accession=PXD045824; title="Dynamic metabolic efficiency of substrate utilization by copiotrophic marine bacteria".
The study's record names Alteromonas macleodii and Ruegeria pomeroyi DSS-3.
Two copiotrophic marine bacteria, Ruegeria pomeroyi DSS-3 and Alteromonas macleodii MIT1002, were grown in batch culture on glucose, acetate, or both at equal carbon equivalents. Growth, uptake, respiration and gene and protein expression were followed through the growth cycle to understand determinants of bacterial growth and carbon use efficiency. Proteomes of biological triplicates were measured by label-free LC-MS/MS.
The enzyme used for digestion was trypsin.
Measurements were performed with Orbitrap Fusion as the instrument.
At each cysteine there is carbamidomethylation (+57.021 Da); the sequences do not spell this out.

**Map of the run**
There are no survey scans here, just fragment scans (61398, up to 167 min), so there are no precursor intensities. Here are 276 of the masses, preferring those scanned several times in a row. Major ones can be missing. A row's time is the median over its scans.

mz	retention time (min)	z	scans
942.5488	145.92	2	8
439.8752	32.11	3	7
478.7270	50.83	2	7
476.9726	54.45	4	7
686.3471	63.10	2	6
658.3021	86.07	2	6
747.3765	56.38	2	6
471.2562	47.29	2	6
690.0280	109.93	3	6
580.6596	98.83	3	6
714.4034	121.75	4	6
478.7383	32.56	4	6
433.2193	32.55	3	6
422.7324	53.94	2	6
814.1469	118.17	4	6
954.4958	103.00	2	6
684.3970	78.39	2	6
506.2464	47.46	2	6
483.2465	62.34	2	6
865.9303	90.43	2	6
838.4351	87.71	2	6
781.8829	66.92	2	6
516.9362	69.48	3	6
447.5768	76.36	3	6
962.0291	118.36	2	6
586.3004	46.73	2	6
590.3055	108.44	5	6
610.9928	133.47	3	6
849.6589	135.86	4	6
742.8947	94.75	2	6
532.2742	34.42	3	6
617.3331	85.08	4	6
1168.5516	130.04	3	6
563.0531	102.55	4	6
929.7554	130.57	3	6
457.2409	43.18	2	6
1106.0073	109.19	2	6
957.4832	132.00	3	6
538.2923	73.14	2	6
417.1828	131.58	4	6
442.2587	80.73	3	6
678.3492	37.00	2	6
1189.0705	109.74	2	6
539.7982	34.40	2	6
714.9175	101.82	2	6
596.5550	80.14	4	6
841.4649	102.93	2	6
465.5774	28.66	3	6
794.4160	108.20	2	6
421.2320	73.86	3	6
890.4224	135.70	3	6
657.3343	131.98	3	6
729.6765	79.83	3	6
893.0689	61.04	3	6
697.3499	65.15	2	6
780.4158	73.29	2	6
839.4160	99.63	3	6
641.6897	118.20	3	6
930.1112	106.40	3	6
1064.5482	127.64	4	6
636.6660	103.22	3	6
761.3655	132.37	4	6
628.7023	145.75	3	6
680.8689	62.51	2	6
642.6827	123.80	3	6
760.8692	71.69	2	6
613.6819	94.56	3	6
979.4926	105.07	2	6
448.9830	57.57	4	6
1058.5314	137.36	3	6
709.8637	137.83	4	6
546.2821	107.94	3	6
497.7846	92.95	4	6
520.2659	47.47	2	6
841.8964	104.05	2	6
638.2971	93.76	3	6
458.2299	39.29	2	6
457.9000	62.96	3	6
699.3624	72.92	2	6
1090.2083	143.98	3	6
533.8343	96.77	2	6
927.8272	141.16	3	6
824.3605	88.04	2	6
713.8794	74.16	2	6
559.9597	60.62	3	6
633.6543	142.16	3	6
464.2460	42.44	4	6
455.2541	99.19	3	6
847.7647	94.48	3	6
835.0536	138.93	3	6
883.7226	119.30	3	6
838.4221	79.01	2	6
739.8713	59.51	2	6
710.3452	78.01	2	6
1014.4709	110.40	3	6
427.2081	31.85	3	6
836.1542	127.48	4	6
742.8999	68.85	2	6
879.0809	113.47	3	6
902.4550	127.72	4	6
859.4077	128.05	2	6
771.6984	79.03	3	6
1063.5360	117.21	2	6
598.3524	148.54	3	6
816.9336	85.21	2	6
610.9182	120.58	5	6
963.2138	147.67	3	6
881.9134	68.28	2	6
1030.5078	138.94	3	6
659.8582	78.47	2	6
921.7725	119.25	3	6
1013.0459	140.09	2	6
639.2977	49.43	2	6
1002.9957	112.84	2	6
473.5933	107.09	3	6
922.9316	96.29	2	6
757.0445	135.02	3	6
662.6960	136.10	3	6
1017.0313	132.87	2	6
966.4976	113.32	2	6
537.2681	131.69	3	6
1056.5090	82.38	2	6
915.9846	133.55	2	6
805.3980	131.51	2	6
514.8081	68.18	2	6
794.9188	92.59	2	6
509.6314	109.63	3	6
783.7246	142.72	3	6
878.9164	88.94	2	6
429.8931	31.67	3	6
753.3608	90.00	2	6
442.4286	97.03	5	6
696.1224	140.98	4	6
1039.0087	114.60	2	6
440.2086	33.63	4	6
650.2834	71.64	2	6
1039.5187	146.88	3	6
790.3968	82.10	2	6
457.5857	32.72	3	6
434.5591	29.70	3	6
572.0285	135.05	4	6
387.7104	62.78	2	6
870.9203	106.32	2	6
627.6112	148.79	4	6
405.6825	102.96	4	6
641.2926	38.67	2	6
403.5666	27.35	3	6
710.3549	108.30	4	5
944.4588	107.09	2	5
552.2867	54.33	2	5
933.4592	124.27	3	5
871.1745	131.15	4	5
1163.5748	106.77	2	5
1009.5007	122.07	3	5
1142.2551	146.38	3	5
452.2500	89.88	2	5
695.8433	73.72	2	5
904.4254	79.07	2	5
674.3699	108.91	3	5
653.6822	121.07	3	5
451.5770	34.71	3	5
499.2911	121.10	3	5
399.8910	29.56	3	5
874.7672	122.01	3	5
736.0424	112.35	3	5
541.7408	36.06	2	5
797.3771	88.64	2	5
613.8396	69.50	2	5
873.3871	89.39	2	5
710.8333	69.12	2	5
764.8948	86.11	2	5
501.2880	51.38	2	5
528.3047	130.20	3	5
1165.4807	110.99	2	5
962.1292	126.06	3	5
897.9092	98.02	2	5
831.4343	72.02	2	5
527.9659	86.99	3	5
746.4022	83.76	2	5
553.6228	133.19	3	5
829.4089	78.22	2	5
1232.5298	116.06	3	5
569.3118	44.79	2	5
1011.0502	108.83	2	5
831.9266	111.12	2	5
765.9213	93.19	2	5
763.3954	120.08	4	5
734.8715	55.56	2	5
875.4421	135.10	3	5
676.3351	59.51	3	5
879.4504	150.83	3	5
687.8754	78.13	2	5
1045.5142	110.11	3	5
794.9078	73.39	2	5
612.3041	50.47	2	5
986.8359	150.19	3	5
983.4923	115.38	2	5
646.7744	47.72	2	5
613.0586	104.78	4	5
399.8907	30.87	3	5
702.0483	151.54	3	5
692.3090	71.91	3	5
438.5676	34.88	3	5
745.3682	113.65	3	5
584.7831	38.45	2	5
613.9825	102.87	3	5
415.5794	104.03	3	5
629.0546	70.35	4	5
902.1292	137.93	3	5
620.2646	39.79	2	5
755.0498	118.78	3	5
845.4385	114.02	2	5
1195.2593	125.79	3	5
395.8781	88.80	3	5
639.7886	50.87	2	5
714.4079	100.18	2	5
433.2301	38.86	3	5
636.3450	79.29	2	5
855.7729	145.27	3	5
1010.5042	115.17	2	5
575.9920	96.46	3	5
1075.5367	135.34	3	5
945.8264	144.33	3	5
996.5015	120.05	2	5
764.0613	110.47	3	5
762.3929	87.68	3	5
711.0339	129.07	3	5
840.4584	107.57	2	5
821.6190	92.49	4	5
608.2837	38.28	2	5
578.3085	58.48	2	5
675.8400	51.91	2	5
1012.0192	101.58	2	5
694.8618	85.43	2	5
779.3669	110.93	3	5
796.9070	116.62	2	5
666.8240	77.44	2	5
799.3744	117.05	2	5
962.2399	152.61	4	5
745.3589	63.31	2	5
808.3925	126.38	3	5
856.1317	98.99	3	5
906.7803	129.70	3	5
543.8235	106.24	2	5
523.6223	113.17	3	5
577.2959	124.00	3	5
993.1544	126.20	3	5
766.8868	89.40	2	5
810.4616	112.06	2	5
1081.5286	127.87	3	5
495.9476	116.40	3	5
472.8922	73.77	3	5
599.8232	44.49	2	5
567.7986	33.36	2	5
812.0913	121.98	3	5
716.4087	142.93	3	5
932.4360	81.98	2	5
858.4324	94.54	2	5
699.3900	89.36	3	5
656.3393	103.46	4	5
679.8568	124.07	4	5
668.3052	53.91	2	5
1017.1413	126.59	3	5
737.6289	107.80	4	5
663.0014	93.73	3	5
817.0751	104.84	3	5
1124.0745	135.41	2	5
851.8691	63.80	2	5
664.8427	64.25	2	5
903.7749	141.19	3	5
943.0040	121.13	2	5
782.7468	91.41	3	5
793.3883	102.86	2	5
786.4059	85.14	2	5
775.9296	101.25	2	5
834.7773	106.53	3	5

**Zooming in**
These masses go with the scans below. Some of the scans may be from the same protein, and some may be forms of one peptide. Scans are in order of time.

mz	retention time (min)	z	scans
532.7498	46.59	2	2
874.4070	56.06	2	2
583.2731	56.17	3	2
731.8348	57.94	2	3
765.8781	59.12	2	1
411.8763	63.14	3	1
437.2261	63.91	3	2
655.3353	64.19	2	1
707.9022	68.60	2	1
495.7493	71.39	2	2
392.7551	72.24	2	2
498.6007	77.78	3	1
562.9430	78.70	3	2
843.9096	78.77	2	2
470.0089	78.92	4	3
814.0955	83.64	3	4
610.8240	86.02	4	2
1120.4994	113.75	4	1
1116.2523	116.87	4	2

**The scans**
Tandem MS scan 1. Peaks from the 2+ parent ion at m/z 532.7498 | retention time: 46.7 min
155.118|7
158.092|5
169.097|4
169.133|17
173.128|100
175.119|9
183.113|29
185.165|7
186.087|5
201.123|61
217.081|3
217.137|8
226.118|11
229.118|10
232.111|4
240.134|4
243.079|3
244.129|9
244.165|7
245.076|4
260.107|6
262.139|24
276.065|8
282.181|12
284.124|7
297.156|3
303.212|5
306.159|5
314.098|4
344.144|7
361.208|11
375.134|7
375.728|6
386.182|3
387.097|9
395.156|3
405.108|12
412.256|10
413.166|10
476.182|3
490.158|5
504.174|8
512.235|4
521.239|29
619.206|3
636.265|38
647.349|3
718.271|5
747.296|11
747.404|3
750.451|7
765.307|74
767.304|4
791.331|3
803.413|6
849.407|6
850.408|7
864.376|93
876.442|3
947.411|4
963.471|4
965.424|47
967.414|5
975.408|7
Fragment annotation:
173.128: a2+
183.113: b2-H2O+
201.123: b2+
217.081: ED-CO internal
229.118: VE internal
232.111: CV-CO internal
244.129: y2-H2O+
245.076: ED internal
260.107: CV internal
262.139: y2+
276.065: DC internal
282.181: b3-H2O+
344.144: VED internal
361.208: y3+
375.134: DCV internal
387.097: EDC-H2O internal
405.108: EDC internal
490.158: DCVD internal
504.174: VEDC internal
521.239: y4+
636.265: y5+
747.296: y6-H2O+
765.307: y6+
864.376: y7+
947.411: y8-H2O+
965.424: y8+
Suggested sequence: VTVEDCVDK
Assignment confidence: 99%

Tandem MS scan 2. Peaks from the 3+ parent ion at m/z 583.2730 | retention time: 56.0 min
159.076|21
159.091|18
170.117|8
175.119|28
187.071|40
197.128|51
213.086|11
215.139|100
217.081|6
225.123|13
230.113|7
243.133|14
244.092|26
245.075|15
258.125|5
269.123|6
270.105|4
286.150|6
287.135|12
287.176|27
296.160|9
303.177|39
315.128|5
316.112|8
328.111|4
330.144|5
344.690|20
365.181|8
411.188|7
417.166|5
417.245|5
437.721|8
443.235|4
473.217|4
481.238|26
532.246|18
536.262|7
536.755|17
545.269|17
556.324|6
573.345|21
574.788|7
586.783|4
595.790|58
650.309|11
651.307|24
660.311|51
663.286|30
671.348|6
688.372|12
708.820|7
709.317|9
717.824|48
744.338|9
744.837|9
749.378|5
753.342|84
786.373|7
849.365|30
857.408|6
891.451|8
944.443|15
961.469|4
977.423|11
Fragment annotation:
159.076: SA internal
175.119: y1+
215.139: a2+
217.081: DE-CO internal
225.123: b2-H2O+
230.113: TQ internal
243.133: b2+
245.075: DE internal
286.150: y2-H2O+
287.135: y2-NH3+
287.176: y4++
296.160: b3-H2O+
316.112: ADE internal
344.690: y5++
411.188: b4-H2O+
437.721: y7++
443.235: y3-NH3+
481.238: y8++
536.262: y9-H2O++
536.755: y9-NH3++
545.269: y9++
556.324: y4-NH3+
573.345: y4+
586.783: y10-H2O++
595.790: y10++
651.307: y11-H2O++
660.311: y11++
671.348: y5-NH3+
688.372: y5+
708.820: y12-H2O++
709.317: y12-NH3++
717.824: y12++
744.338: y13-H2O++
744.837: y13-NH3++
753.342: y13++
786.373: y6-NH3+
857.408: y7-NH3+
944.443: y8-NH3+
961.469: y8+
Suggested sequence: EIADETQSADDLRER
Assignment confidence: 99%
Likely also present: GEGAWMNDQR [z=2] - b2+ 187.071, b3+ 244.092, y2+ 303.177, b4+ 315.128, y4+ 532.246, y5+ 663.286, y6+ 849.365, y8+ 977.423

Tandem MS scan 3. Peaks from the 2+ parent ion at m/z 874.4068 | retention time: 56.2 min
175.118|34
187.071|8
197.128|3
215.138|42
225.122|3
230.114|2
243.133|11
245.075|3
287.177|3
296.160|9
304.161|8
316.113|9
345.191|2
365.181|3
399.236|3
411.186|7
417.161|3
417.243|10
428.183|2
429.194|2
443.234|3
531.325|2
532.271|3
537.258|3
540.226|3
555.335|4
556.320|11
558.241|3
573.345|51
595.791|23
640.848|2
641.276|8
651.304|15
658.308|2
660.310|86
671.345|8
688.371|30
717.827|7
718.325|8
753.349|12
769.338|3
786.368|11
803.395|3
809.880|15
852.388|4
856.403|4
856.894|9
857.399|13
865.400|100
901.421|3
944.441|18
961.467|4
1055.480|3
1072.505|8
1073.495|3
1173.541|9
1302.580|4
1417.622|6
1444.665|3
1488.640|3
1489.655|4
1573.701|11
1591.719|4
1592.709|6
Same neutral mass as scan 2, in a different charge state and at about the same time. The peaks in common include that scan's y1+, y4+, y5+, y8+, y10++, y11++, y12++ and y13++.
Fragment annotation:
175.118: y1+
187.071: AD internal
215.138: a2+
225.122: b2-H2O+
230.114: TQ internal
243.133: b2+
245.075: DE internal
296.160: b3-H2O+
304.161: y2+
316.113: ADE internal
399.236: LRE internal
411.186: b4-H2O+
417.161: ADET internal
429.194: b4+
443.234: y3-NH3+
540.226: b5-H2O+
555.335: y4-H2O+
556.320: y4-NH3+
558.241: b5+
573.345: y4+
595.791: y10++
641.276: b6-H2O+
651.304: y11-H2O++
660.310: y11++
671.345: y5-NH3+
688.371: y5+
717.827: y12++
718.325: y12++ M+1
753.349: y13++
769.338: b7-H2O+
786.368: y6-NH3+
803.395: y6+
809.880: y14++
857.399: y7-NH3+
865.400: prec-H2O++
944.441: y8-NH3+
961.467: y8+
1072.505: y9-NH3+
1173.541: y10-NH3+
1302.580: y11-NH3+
1417.622: y12-NH3+
1444.665: b13+
1488.640: y13-NH3+
1489.655: y13-NH3+ M+1
1573.701: b14+
Suggested sequence: EIADETQSADDLRER
Assignment confidence: 99%

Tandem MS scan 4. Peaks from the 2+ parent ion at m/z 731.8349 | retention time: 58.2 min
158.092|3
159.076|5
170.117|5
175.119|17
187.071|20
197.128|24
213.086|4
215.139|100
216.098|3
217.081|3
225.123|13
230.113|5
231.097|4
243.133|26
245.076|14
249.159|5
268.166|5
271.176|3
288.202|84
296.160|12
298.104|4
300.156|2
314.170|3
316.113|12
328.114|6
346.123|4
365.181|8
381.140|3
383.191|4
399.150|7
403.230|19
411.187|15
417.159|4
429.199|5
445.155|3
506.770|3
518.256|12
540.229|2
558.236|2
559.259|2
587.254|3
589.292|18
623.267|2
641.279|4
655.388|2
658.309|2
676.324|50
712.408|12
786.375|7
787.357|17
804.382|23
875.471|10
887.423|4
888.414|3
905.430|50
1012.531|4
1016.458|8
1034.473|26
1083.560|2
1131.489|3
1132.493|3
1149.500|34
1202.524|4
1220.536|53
Against scan 2, the neutral mass is about 285.14 Da lighter. Recurring here: that scan's b2+ and y1+. Moved by the same mass: that scan's y4+ to 288.202 (y2+ here), y5+ to 403.230 (y3+ here), y8+ to 676.324 (y6+ here).
Fragment annotation:
158.092: y1-NH3+
159.076: SA internal
175.119: y1+
187.071: AD internal
213.086: ET-H2O internal
215.139: a2+
216.098: QS internal
217.081: DE-CO internal
225.123: b2-H2O+
230.113: TQ internal
231.097: ET internal
243.133: b2+
245.076: DE internal
271.176: y2-NH3+
288.202: y2+
296.160: b3-H2O+
298.104: ADE-H2O internal
300.156: IAD internal
314.170: b3+
316.113: ADE internal
328.114: DET-H2O internal
346.123: DET internal
403.230: y3+
411.187: b4-H2O+
417.159: ADET internal
429.199: b4+
518.256: y4+
540.229: b5-H2O+
558.236: b5+
589.292: y5+
641.279: b6-H2O+
658.309: y6-H2O+
676.324: y6+
786.375: y7-H2O+
804.382: y7+
887.423: y8-H2O+
905.430: y8+
1016.458: y9-H2O+
1034.473: y9+
1131.489: y10-H2O+
1132.493: y10-H2O+ M+1
1149.500: y10+
1202.524: y11-H2O+
1220.536: y11+
Suggested sequence: EIADETQSADDLR
Assignment confidence: 99%

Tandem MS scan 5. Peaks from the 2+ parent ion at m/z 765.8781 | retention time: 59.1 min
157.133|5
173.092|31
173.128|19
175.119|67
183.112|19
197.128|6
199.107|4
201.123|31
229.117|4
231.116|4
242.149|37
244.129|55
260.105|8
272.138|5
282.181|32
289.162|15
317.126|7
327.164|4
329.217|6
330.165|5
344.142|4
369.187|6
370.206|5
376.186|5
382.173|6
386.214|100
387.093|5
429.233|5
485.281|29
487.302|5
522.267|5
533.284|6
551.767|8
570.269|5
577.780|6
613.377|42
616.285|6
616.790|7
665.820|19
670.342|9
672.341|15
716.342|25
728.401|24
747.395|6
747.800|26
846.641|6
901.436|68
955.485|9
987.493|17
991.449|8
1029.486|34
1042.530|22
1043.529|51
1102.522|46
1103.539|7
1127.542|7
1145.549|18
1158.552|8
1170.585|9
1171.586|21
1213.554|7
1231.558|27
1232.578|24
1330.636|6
Against scan 1, the neutral mass is about 466.26 Da heavier. The peaks in common include scan 1's b2+. Moved by the same mass: that scan's y2+ to 728.401 (y6+ here), y4+ to 987.493 (y8+ here), y5+ to 1102.522 (y9+ here), y6+ to 1231.558 (y10+ here), y7+ to 1330.636 (y11+ here).
Fragment annotation:
173.128: a2+
175.119: y1+
183.112: b2-H2O+
197.128: VP internal
201.123: b2+
229.117: VE internal
244.129: DK internal
260.105: CV internal
272.138: y2-NH3+
282.181: b3-H2O+
289.162: y2+
330.165: TVE internal
344.142: VED internal
369.187: y3-NH3+
386.214: y3+
429.233: b4+
485.281: y4+
551.767: y9++
613.377: y5+
616.285: y10++
616.790: y10++ M+1
665.820: y11++
716.342: y12++
728.401: y6+
987.493: y8+
1102.522: y9+
1127.542: b10-H2O+
1145.549: b10+
1213.554: y10-H2O+
1231.558: y10+
1330.636: y11+
Suggested sequence: VTVEDCVDKVPNR
Assignment confidence: 90%

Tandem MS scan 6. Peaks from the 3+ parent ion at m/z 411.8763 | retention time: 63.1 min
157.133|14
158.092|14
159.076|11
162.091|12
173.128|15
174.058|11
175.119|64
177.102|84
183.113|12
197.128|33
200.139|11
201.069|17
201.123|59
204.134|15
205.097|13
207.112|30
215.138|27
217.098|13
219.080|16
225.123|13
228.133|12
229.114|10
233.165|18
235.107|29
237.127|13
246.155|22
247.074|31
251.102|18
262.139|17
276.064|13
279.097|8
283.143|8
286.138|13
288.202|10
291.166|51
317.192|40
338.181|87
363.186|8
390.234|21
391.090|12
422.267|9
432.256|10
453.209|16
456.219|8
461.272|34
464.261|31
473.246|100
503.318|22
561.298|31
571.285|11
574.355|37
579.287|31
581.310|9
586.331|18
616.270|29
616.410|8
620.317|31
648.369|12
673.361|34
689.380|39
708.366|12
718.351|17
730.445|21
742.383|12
Fragment annotation:
262.139: y2+
276.064: b2+
390.234: y3+
391.090: b3+
422.267: y7++
503.318: y4+
730.445: y6+
Suggested sequence: DCDINLIKDK
Assignment confidence: 90%
Likely also present: MDLGISGK [z=2] - y2+ 204.134, b2+ 247.074, y3+ 291.166, y5+ 461.272, y6+ 574.355, y7+ 689.380

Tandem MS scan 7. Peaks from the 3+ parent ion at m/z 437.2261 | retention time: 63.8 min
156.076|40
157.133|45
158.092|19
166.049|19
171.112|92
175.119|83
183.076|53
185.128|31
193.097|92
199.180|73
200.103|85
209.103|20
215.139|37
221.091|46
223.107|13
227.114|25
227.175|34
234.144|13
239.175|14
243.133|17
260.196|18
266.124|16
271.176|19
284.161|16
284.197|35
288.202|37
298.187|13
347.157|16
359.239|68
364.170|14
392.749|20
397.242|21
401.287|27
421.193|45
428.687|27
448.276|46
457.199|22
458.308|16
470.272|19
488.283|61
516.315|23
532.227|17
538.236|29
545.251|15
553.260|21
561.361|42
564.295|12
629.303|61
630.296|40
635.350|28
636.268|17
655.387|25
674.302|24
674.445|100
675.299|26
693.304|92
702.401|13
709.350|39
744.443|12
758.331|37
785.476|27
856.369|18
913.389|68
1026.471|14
Fragment annotation:
156.076: y1+
171.112: b2+
209.103: y2-H2O+
227.114: y2+
266.124: GHA internal
284.197: b3+
347.157: y7++
364.170: y3+
421.193: y4+
428.687: y8++
457.199: y9++
532.227: y5-NH3+
675.299: y7-H2O+
693.304: y7+
856.369: y8+
913.389: y9+
1026.471: y10+
Suggested sequence: VAILGYGSQGHAH
Assignment confidence: 99%

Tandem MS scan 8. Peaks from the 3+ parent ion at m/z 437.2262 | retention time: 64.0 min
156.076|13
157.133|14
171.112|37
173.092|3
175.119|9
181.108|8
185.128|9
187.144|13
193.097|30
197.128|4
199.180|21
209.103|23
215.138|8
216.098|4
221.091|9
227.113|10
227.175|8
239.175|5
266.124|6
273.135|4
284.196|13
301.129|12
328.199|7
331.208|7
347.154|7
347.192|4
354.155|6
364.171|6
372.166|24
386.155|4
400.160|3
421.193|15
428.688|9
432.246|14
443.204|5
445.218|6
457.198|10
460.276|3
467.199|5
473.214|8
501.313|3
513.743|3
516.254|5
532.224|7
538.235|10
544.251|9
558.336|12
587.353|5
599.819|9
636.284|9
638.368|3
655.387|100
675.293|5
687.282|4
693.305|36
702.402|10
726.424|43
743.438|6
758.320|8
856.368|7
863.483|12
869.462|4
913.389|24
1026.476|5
The same precursor as scan 7 and at about the same time. Recurring here: that scan's y4+, y7+, y7++, y8+, y8++, y9+, y9++ and y10+.
Fragment annotation:
156.076: y1+
171.112: b2+
209.103: y2-H2O+
227.113: y2+
266.124: GHA internal
284.196: b3+
347.154: y7++
364.171: y3+
421.193: y4+
428.688: y8++
457.198: y9++
513.743: y10++
532.224: y5-NH3+
636.284: y6+
675.293: y7-H2O+
693.305: y7+
856.368: y8+
913.389: y9+
1026.476: y10+
Suggested sequence: VAILGYGSQGHAH
Assignment confidence: 99%

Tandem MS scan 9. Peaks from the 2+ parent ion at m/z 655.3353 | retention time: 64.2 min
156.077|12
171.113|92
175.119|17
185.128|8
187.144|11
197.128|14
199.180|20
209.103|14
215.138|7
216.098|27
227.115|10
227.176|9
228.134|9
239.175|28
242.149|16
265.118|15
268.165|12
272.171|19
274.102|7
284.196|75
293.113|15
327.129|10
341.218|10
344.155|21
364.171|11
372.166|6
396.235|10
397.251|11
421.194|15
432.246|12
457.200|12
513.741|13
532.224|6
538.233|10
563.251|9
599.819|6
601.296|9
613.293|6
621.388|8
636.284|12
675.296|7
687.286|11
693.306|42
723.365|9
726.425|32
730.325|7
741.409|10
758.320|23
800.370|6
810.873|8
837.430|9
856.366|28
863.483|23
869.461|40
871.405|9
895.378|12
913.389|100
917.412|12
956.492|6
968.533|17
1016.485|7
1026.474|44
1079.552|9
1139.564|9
The same neutral mass as scan 7, at another charge and at about the same time. Recurring here: scan 7's y2+, y3+, y4+, y7+, y8+, y9+, y9++ and y10+.
Fragment annotation:
156.077: y1+
171.113: b2+
185.128: AI internal
199.180: IL-CO internal
209.103: y2-H2O+
216.098: SQ internal
227.115: y2+
227.176: IL internal
284.196: b3+
364.171: y3+
421.194: y4+
457.200: y9++
513.741: y10++
532.224: y5-NH3+
636.284: y6+
675.296: y7-H2O+
693.306: y7+
856.366: y8+
895.378: y9-H2O+
913.389: y9+
1026.474: y10+
1139.564: y11+
Suggested sequence: VAILGYGSQGHAH
Assignment confidence: 99%

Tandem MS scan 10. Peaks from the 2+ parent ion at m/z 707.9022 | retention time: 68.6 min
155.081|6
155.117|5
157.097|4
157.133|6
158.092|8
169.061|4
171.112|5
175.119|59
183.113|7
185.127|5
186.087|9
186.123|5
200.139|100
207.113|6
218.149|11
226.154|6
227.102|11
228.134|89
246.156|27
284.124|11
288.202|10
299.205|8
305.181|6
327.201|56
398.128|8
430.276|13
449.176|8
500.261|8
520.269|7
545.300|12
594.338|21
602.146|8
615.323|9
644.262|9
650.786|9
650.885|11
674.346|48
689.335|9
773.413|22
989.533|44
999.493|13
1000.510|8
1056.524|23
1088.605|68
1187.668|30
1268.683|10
Fragment annotation:
157.133: AL-CO internal
171.112: VA internal
185.127: AL internal
200.139: a2+
218.149: y2+
228.134: b2+
299.205: a3+
305.181: y3+
327.201: b3+
520.269: y6+
594.338: y12++
650.885: y13++
989.533: y10+
1088.605: y11+
1187.668: y12+
1268.683: b13+
Suggested sequence: NLVVALREGSASAK
Assignment confidence: 99%
Likely also present: EGGDGPEVEDALAR [z=2] - y1+ 175.119, y2+ 246.156, y4+ 430.276, y5+ 545.300, y6+ 674.346, y7+ 773.413, y10+ 1056.524

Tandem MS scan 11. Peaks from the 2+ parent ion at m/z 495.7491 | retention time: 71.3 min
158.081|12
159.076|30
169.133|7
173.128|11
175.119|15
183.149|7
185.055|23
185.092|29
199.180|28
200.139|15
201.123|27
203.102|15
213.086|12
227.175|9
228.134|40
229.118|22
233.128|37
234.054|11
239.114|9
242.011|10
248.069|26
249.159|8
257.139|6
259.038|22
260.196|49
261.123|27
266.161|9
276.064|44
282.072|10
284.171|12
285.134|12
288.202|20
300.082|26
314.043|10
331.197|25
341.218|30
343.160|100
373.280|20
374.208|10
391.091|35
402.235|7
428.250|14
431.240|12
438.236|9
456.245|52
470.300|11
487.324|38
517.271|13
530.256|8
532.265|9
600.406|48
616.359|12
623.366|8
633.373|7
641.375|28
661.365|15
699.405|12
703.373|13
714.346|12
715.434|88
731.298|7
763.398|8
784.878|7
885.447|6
Compared with scan 6, this peptide measures about 243.12 Da lighter. Shared peaks include that scan's b2+ and b3+. Moved by the same mass: scan 6's y4+ to 260.196 (y2+ here), y6+ to 487.324 (y4+ here).
Fragment annotation:
248.069: a2+
260.196: y2+
276.064: b2+
341.218: INL internal
343.160: DIN internal
373.280: y3+
391.091: b3+
438.236: y7++
456.245: DINL internal
470.300: y4-NH3+
487.324: y4+
600.406: y5+
715.434: y6+
731.298: b6+
Suggested sequence: DCDINLIK
Assignment confidence: 99%

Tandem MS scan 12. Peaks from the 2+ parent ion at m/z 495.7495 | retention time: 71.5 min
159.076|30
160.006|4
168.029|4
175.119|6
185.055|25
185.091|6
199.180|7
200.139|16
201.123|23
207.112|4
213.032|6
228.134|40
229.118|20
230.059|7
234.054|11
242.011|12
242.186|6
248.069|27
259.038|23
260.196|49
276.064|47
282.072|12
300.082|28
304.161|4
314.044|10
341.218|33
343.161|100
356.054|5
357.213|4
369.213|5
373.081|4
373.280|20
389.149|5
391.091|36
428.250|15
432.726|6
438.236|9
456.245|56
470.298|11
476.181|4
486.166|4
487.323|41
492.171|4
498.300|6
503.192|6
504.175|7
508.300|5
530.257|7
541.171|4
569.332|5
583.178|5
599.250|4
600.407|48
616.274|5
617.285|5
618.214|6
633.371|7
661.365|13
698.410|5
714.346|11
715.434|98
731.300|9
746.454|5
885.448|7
Same precursor as scan 11 and at about the same time. Shared peaks include that scan's b3+, b6+, y2+, y3+, y4+, y5+, y6+ and y7++.
Fragment annotation:
242.186: y2-H2O+
248.069: a2+
260.196: y2+
276.064: b2+
341.218: INL internal
343.161: DIN internal
373.081: b3-H2O+
373.280: y3+
389.149: CDI internal
391.091: b3+
438.236: y7++
456.245: DINL internal
470.298: y4-NH3+
476.181: a4+
486.166: b4-H2O+
487.323: y4+
503.192: CDIN internal
504.175: b4+
600.407: y5+
618.214: b5+
698.410: y6-NH3+
715.434: y6+
731.300: b6+
Suggested sequence: DCDINLIK
Assignment confidence: 99%
Likely also present: LREVYIPSPEER [z=3] - y1+ 175.119, y2+ 304.161, b4+ 498.300, y4+ 530.257, y5+ 617.285, b5+ 661.365

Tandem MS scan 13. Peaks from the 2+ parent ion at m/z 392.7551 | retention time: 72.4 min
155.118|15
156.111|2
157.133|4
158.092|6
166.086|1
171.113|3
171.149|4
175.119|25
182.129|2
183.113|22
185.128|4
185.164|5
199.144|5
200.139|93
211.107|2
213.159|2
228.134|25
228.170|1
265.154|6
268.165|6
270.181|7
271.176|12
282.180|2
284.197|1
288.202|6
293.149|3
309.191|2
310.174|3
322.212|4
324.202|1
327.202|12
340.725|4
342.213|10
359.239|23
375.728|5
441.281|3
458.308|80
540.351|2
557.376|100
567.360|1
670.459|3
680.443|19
Against scan 10, this peptide measures about 630.29 Da lighter. The peaks in common include scan 10's b2+ and b3+. Shifted by that mass: that scan's y10+ to 359.239 (y3+ here), y11+ to 458.308 (y4+ here), y12+ to 557.376 (y5+ here).
Fragment annotation:
157.133: AL-CO internal
158.092: y1-NH3+
171.113: VA internal
171.149: VV-CO internal
175.119: y1+
185.128: AL internal
185.164: LV-CO internal
199.144: VV internal
200.139: a2+
211.107: b2-NH3+
213.159: LV internal
228.134: b2+
270.181: VVA internal
271.176: y2-NH3+
284.197: VAL internal
288.202: y2+
309.191: b3-H2O+
310.174: b3-NH3+
327.202: b3+
342.213: y3-NH3+
359.239: y3+
441.281: y4-NH3+
458.308: y4+
540.351: y5-NH3+
557.376: y5+
670.459: y6+
Suggested sequence: NLVVALR
Assignment confidence: 99%

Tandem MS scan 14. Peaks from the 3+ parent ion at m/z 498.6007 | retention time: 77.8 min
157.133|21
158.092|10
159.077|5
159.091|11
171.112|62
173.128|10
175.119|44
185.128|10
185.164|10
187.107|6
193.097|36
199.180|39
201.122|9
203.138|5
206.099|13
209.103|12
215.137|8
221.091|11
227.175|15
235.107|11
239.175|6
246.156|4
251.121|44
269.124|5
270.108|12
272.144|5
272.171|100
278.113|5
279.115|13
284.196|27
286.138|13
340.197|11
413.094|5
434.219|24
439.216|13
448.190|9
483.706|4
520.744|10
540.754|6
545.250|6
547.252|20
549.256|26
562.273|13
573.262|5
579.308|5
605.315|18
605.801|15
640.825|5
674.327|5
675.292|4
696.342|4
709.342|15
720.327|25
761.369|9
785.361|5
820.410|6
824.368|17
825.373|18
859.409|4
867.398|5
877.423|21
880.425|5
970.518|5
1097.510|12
Compared with scan 8, this peptide measures about 184.12 Da heavier. The peaks in common include scan 8's b2+ and b3+. Shifted by that mass, divided by the ion's charge: that scan's y1+ to 340.197 (y3+ here), y4+ to 605.315 (y6+ here), y6+ to 820.410 (y8+ here), y7+ to 877.423 (y9+ here), y7++ to 439.216 (y9++ here).
Fragment annotation:
171.112: b2+
185.128: y2-H2O+
203.138: y2+
278.113: GYG internal
284.196: b3+
340.197: y3+
439.216: y9++
520.744: y10++
549.256: y11++
605.315: y6+
605.801: y12++
820.410: y8+
859.409: y9-H2O+
877.423: y9+
1097.510: y11+
Suggested sequence: VAILGYGSQGHAHAL
Assignment confidence: 99%

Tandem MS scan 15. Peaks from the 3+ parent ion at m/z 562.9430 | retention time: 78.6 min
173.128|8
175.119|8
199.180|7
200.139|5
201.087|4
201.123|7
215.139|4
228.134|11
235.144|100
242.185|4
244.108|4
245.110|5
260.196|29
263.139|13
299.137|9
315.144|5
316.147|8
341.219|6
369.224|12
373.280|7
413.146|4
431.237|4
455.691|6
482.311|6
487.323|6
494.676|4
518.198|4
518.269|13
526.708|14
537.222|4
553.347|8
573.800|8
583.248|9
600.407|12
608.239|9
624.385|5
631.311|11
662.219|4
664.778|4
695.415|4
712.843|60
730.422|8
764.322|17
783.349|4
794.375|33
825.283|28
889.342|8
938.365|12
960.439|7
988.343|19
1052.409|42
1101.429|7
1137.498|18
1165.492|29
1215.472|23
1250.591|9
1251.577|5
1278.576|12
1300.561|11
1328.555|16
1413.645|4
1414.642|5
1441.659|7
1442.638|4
Relative to scan 12, the neutral mass is about 696.32 Da heavier. Shared peaks include scan 12's y2+, y3+, y4+ and y5+.
Fragment annotation:
235.144: a2+
242.185: y2-H2O+
260.196: y2+
263.139: b2+
341.219: INL internal
373.280: y3+
487.323: y4+
573.800: y9++
600.407: y5+
631.311: y10++
712.843: y11++
794.375: y12++
Suggested sequence: VYYDRDCDINLIK
Assignment confidence: 99%

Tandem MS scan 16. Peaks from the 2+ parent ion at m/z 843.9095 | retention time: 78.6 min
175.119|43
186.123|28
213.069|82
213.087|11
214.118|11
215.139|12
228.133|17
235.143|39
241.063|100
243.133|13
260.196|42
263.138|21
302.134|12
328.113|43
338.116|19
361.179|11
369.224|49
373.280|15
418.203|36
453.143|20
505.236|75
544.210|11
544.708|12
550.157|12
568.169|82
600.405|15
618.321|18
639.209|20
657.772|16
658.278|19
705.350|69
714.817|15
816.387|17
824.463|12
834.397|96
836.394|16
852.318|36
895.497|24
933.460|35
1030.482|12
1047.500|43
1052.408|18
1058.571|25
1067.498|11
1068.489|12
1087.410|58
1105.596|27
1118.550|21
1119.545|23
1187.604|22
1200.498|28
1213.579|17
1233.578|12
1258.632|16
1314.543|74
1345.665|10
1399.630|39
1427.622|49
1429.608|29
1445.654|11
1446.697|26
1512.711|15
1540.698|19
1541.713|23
Same neutral mass as scan 15, in a different charge state and at about the same time. The peaks in common include scan 15's b2+, y2+, y3+ and y5+.
Fragment annotation:
235.143: a2+
260.196: y2+
263.138: b2+
373.280: y3+
544.210: b8++
544.708: b8++ M+1
600.405: y5+
657.772: b10++
658.278: b10++ M+1
1087.410: b8+
1200.498: b9+
1314.543: b10+
1399.630: a11+
1427.622: b11+
1512.711: a12+
1540.698: b12+
1541.713: b12+ M+1
Suggested sequence: VYYDRDCDINLIK
Assignment confidence: 99%

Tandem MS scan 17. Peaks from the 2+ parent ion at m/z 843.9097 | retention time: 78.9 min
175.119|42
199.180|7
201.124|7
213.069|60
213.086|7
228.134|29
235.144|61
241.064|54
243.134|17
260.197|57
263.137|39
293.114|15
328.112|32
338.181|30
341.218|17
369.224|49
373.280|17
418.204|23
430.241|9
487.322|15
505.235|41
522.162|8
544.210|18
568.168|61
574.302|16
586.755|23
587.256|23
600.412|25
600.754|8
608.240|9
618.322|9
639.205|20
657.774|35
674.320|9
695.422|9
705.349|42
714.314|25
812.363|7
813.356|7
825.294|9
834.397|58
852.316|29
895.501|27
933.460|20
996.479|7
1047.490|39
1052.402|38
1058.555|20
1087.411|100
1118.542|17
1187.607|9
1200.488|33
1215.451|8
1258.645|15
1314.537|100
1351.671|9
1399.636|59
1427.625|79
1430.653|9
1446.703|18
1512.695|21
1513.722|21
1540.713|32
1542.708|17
The same precursor as scan 16 and at about the same time. The peaks in common include that scan's b9+, b10+, b10++, b11+, b12+, y2+, y3+ and y5+.
Fragment annotation:
235.144: a2+
260.197: y2+
263.137: b2+
341.218: INL internal
373.280: y3+
487.322: y4+
544.210: b8++
600.412: y5+
600.754: b9++
657.774: b10++
714.314: b11++
812.363: b6+
1087.411: b8+
1200.488: b9+
1314.537: b10+
1399.636: a11+
1427.625: b11+
1540.713: b12+
Suggested sequence: VYYDRDCDINLIK
Assignment confidence: 99%

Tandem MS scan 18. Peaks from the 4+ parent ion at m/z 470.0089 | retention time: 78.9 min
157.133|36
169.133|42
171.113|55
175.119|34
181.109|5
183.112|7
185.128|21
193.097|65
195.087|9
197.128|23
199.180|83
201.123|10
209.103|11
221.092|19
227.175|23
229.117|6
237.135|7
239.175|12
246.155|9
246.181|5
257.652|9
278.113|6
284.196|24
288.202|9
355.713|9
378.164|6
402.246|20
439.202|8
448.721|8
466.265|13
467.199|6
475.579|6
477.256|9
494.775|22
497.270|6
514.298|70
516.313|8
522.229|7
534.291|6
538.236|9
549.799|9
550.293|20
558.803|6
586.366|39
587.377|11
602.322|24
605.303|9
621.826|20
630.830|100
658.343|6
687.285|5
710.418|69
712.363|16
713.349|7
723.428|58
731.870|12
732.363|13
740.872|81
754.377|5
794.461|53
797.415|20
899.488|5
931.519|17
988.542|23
Relative to scan 14, the neutral mass is about 383.23 Da heavier. Shared peaks include scan 14's b2+ and b3+. Shifted by that mass, divided by the ion's charge: that scan's y2+ to 586.366 (y5+ here), y3+ to 723.428 (y6+ here), y6+ to 988.542 (y9+ here), y9++ to 630.830 (y12++ here), y10++ to 712.363 (y13++ here).
Fragment annotation:
157.133: AI-CO internal
171.113: b2+
175.119: y1+
181.109: HA-CO internal
185.128: AI internal
193.097: GY-CO internal
195.087: GH internal
199.180: IL-CO internal
209.103: HA internal
221.092: GY internal
227.175: IL internal
278.113: GYG internal
284.196: b3+
288.202: y2+
402.246: y3+
466.265: y8++
494.775: y9++
550.293: y10-NH3++
558.803: y10++
586.366: y5+
602.322: y11++
621.826: y12-H2O++
630.830: y12++
712.363: y13++
723.428: y6+
731.870: y14-H2O++
732.363: y14-NH3++
740.872: y14++
794.461: y7+
797.415: y15++
931.519: y8+
988.542: y9+
Suggested sequence: VAILGYGSQGHAHALNLR
Assignment confidence: 99%

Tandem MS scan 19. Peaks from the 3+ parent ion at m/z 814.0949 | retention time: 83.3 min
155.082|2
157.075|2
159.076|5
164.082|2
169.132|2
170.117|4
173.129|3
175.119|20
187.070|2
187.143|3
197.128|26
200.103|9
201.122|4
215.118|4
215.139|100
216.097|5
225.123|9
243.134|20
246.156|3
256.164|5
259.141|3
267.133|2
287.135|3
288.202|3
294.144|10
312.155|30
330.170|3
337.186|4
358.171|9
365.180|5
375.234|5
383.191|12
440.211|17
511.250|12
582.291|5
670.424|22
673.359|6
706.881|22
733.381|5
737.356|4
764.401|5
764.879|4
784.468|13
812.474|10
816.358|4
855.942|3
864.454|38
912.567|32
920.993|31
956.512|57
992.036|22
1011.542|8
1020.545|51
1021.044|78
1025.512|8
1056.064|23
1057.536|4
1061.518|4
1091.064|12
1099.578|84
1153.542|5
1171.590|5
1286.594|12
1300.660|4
Fragment annotation:
159.076: SA internal
169.132: PV-CO internal
173.129: IS-CO internal
175.119: y1+
197.128: PV internal
200.103: AGA internal
201.122: IS internal
215.139: a2+
216.097: SAG internal
225.123: b2-H2O+
243.134: b2+
256.164: AAI internal
287.135: SAGA internal
288.202: y2+
312.155: b3-H2O+
330.170: b3+
358.171: NDK internal
375.234: y3+
383.191: b4-H2O+
440.211: b5-H2O+
511.250: b6-H2O+
582.291: b7-H2O+
670.424: y6+
706.881: y12++
764.401: y13++
764.879: b15++
784.468: y7+
855.942: y15-NH3++
864.454: y15++
912.567: y8+
920.993: y16++
956.512: y17++
992.036: y18++
1011.542: y19-H2O++
1020.545: y19++
1021.044: y19++ M+1
1056.064: y20++
1091.064: y21-NH3++
1099.578: y21++
Suggested sequence: EISAGAAITVDRDNDKNPVVSLR
Assignment confidence: 99%

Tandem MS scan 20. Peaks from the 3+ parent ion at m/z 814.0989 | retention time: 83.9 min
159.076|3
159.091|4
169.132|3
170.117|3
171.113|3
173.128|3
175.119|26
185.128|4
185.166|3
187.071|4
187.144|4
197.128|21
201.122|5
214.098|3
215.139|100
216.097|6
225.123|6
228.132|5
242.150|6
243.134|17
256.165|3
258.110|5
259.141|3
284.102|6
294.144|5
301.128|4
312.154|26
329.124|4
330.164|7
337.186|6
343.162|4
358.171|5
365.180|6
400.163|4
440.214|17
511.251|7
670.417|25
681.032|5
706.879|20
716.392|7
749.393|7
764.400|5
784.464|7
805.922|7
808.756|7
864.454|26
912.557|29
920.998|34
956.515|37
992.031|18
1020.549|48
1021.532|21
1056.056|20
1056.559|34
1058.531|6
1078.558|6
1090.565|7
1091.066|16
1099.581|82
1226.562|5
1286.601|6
The same precursor as scan 19. Shared peaks include scan 19's y13++, y15++, y16++, y17++, y18++, y19++, y20++ and y21++.
Fragment annotation:
159.076: SA internal
169.132: PV-CO internal
173.128: IS-CO internal
175.119: y1+
185.128: AI internal
197.128: PV internal
201.122: IS internal
215.139: a2+
216.097: SAG internal
225.123: b2-H2O+
243.134: b2+
256.165: AAI internal
312.154: b3-H2O+
330.164: b3+
358.171: NDK internal
440.214: b5-H2O+
511.251: b6-H2O+
670.417: y6+
706.879: y12++
764.400: y13++
784.464: y7+
864.454: y15++
912.557: y8+
920.998: y16++
956.515: y17++
992.031: y18++
1020.549: y19++
1056.056: y20++
1056.559: y20++ M+1
1090.565: y21-H2O++
1091.066: y21-NH3++
1099.581: y21++
Suggested sequence: EISAGAAITVDRDNDKNPVVSLR
Assignment confidence: 99%

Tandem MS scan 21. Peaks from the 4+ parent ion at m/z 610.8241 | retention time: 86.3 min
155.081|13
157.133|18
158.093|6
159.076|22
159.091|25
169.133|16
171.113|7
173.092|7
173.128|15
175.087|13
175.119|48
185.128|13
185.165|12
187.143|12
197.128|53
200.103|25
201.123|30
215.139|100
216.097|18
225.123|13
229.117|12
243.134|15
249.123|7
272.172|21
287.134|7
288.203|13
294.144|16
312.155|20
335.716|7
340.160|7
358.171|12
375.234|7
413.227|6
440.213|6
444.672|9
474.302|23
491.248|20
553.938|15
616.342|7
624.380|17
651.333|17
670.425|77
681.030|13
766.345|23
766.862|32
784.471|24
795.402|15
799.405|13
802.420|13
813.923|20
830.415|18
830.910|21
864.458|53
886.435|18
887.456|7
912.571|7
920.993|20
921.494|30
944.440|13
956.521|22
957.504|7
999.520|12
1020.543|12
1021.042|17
The same neutral mass as scan 19, at another charge, but 3 min later. Shared peaks include that scan's y3+, y6+, y7+, y8+, y15++, y16++, y17++ and y19++.
Fragment annotation:
157.133: AI-CO internal
158.093: y1-NH3+
159.076: SA internal
169.133: PV-CO internal
173.128: IS-CO internal
175.119: y1+
185.128: AI internal
197.128: PV internal
200.103: AGA internal
201.123: IS internal
215.139: a2+
216.097: SAG internal
225.123: b2-H2O+
243.134: b2+
287.134: SAGA internal
288.203: y2+
312.155: b3-H2O+
335.716: y6++
358.171: NDK internal
375.234: y3+
440.213: b5-H2O+
474.302: y4+
670.425: y6+
784.471: y7+
813.923: y14++
864.458: y15++
912.571: y8+
920.993: y16++
921.494: y16++ M+1
956.521: y17++
1020.543: y19++
1021.042: y19++ M+1
Suggested sequence: EISAGAAITVDRDNDKNPVVSLR
Assignment confidence: 99%

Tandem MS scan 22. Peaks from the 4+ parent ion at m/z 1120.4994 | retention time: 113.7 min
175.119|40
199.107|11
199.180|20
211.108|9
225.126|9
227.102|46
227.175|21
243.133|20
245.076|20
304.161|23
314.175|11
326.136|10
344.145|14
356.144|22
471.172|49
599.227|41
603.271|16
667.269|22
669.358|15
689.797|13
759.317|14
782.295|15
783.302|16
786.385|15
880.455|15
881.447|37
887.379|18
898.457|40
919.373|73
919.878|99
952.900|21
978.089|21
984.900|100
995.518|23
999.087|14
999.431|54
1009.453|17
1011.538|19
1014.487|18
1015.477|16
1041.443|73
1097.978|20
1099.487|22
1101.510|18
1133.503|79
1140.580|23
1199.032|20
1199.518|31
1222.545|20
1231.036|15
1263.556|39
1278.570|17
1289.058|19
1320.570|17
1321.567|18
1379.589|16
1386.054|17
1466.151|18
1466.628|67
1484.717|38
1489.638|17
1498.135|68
Fragment annotation:
175.119: y1+
199.107: EP-CO internal
199.180: a2+
227.102: EP internal
227.175: b2+
243.133: IE internal
245.076: DE internal
304.161: y2+
326.136: EVD-H2O internal
344.145: EVD internal
356.144: EPE internal
471.172: DEPE internal
599.227: PEEDQ internal
603.271: y5-CH4SO+
667.269: y5+
669.358: b6+
689.797: y11++
782.295: y6+
783.302: y6+ M+1
880.455: b8-H2O+
881.447: b8-NH3+
887.379: y16-CH4SO++
898.457: b8+
919.373: y16++
919.878: y16++ M+1
952.900: y17-CH4SO++
984.900: y17++
999.087: y26+++
999.431: y26+++ M+1
1011.538: b9+
1041.443: y18++
1097.978: y19++
1133.503: y20++
1140.580: b10+
1199.032: y21++
1320.570: y23++
1489.638: y26-NH3++
1498.135: y26++
Suggested sequence: LIEANQTQIEVDEPEEDQMALLMGAESDRPVEDDM(ox)SEER via the M+1 peak
Assignment confidence: 90%

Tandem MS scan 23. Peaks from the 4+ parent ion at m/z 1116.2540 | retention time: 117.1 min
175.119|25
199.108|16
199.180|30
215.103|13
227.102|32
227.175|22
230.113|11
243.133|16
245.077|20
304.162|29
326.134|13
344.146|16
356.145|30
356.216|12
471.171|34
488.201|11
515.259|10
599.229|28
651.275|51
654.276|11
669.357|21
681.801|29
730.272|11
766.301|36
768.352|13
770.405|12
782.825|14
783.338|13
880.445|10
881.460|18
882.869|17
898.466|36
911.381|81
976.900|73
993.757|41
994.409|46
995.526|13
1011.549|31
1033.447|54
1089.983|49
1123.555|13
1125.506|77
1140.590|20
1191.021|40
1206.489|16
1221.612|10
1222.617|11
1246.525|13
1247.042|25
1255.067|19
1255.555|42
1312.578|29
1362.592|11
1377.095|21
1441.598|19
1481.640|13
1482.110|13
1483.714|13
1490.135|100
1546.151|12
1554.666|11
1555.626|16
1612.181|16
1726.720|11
Fragment annotation:
175.119: y1+
199.108: EP-CO internal
199.180: a2+
215.103: VD internal
227.102: EP internal
227.175: b2+
230.113: QT internal
243.133: IE internal
245.077: DE internal
304.162: y2+
326.134: EVD-H2O internal
344.146: EVD internal
356.145: EPE internal
356.216: b3+
471.171: DEPE internal
599.229: PEEDQ internal
651.275: y5+
669.357: b6+
681.801: y11++
730.272: PEEDQM internal
766.301: y6+
770.405: b7+
782.825: y13++
880.445: b8-H2O+
882.869: y15++
898.466: b8+
911.381: y16++
976.900: y17++
993.757: y26+++
1011.549: b9+
1033.447: y18++
1089.983: y19++
1123.555: b10-NH3+
1125.506: y20++
1140.590: b10+
1191.021: y21++
1206.489: y10+
1222.617: b11-NH3+
1246.525: y22-NH3++
1255.067: y22++
1312.578: y23++
1362.592: y11+
1377.095: y24++
1441.598: y25++
1481.640: y26-NH3++
1483.714: b13+
1490.135: y26++
1546.151: y27-NH3++
1554.666: y27++
1612.181: y28++
Suggested sequence: LIEANQTQIEVDEPEEDQMALLMGAESDRPVEDDMSEER
Assignment confidence: 99%

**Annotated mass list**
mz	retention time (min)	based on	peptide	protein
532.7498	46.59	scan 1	VTVEDCVDK	rpoZ
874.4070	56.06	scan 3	EIADETQSADDLRER	rpoZ
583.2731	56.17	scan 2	EIADETQSADDLRER	rpoZ
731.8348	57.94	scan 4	EIADETQSADDLR	rpoZ
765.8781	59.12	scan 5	VTVEDCVDKVPNR	rpoZ
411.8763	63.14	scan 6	DCDINLIKDK	ilvC
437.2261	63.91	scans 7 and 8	VAILGYGSQGHAH	ilvC
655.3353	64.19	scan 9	VAILGYGSQGHAH	ilvC
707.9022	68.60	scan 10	NLVVALREGSASAK	ilvC
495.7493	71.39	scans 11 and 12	DCDINLIK	ilvC
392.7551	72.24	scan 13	NLVVALR	ilvC
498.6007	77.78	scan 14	VAILGYGSQGHAHAL	ilvC
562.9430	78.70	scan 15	VYYDRDCDINLIK	ilvC
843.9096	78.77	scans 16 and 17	VYYDRDCDINLIK	ilvC
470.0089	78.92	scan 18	VAILGYGSQGHAHALNLR	ilvC
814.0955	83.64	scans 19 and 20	EISAGAAITVDRDNDKNPVVSLR	rpoZ
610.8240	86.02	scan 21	EISAGAAITVDRDNDKNPVVSLR	rpoZ
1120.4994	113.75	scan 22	LIEANQTQIEVDEPEEDQMALLMGAESDRPVEDDM(ox)SEER via the M+1 peak	rpoZ
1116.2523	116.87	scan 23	LIEANQTQIEVDEPEEDQMALLMGAESDRPVEDDMSEER	rpoZ

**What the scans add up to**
- Scans 1, 2, 3, 4, 5, 19, 20, 21, 22 and 23: 6 peptides of DNA-directed RNA polymerase subunit omega (rpoZ, Q5LNK0). These scans cover residues 4-16 and 29-105 of its 117 residues.
- Scans 6, 7, 8, 9, 10, 11, 12, 13, 14, 15, 16, 17 and 18: 8 peptides of Ketol-acid reductoisomerase (NADP(+)) (ilvC, Q5LTP7). These scans cover residues 3-17, 19-36 and 42-55 of its 340 residues.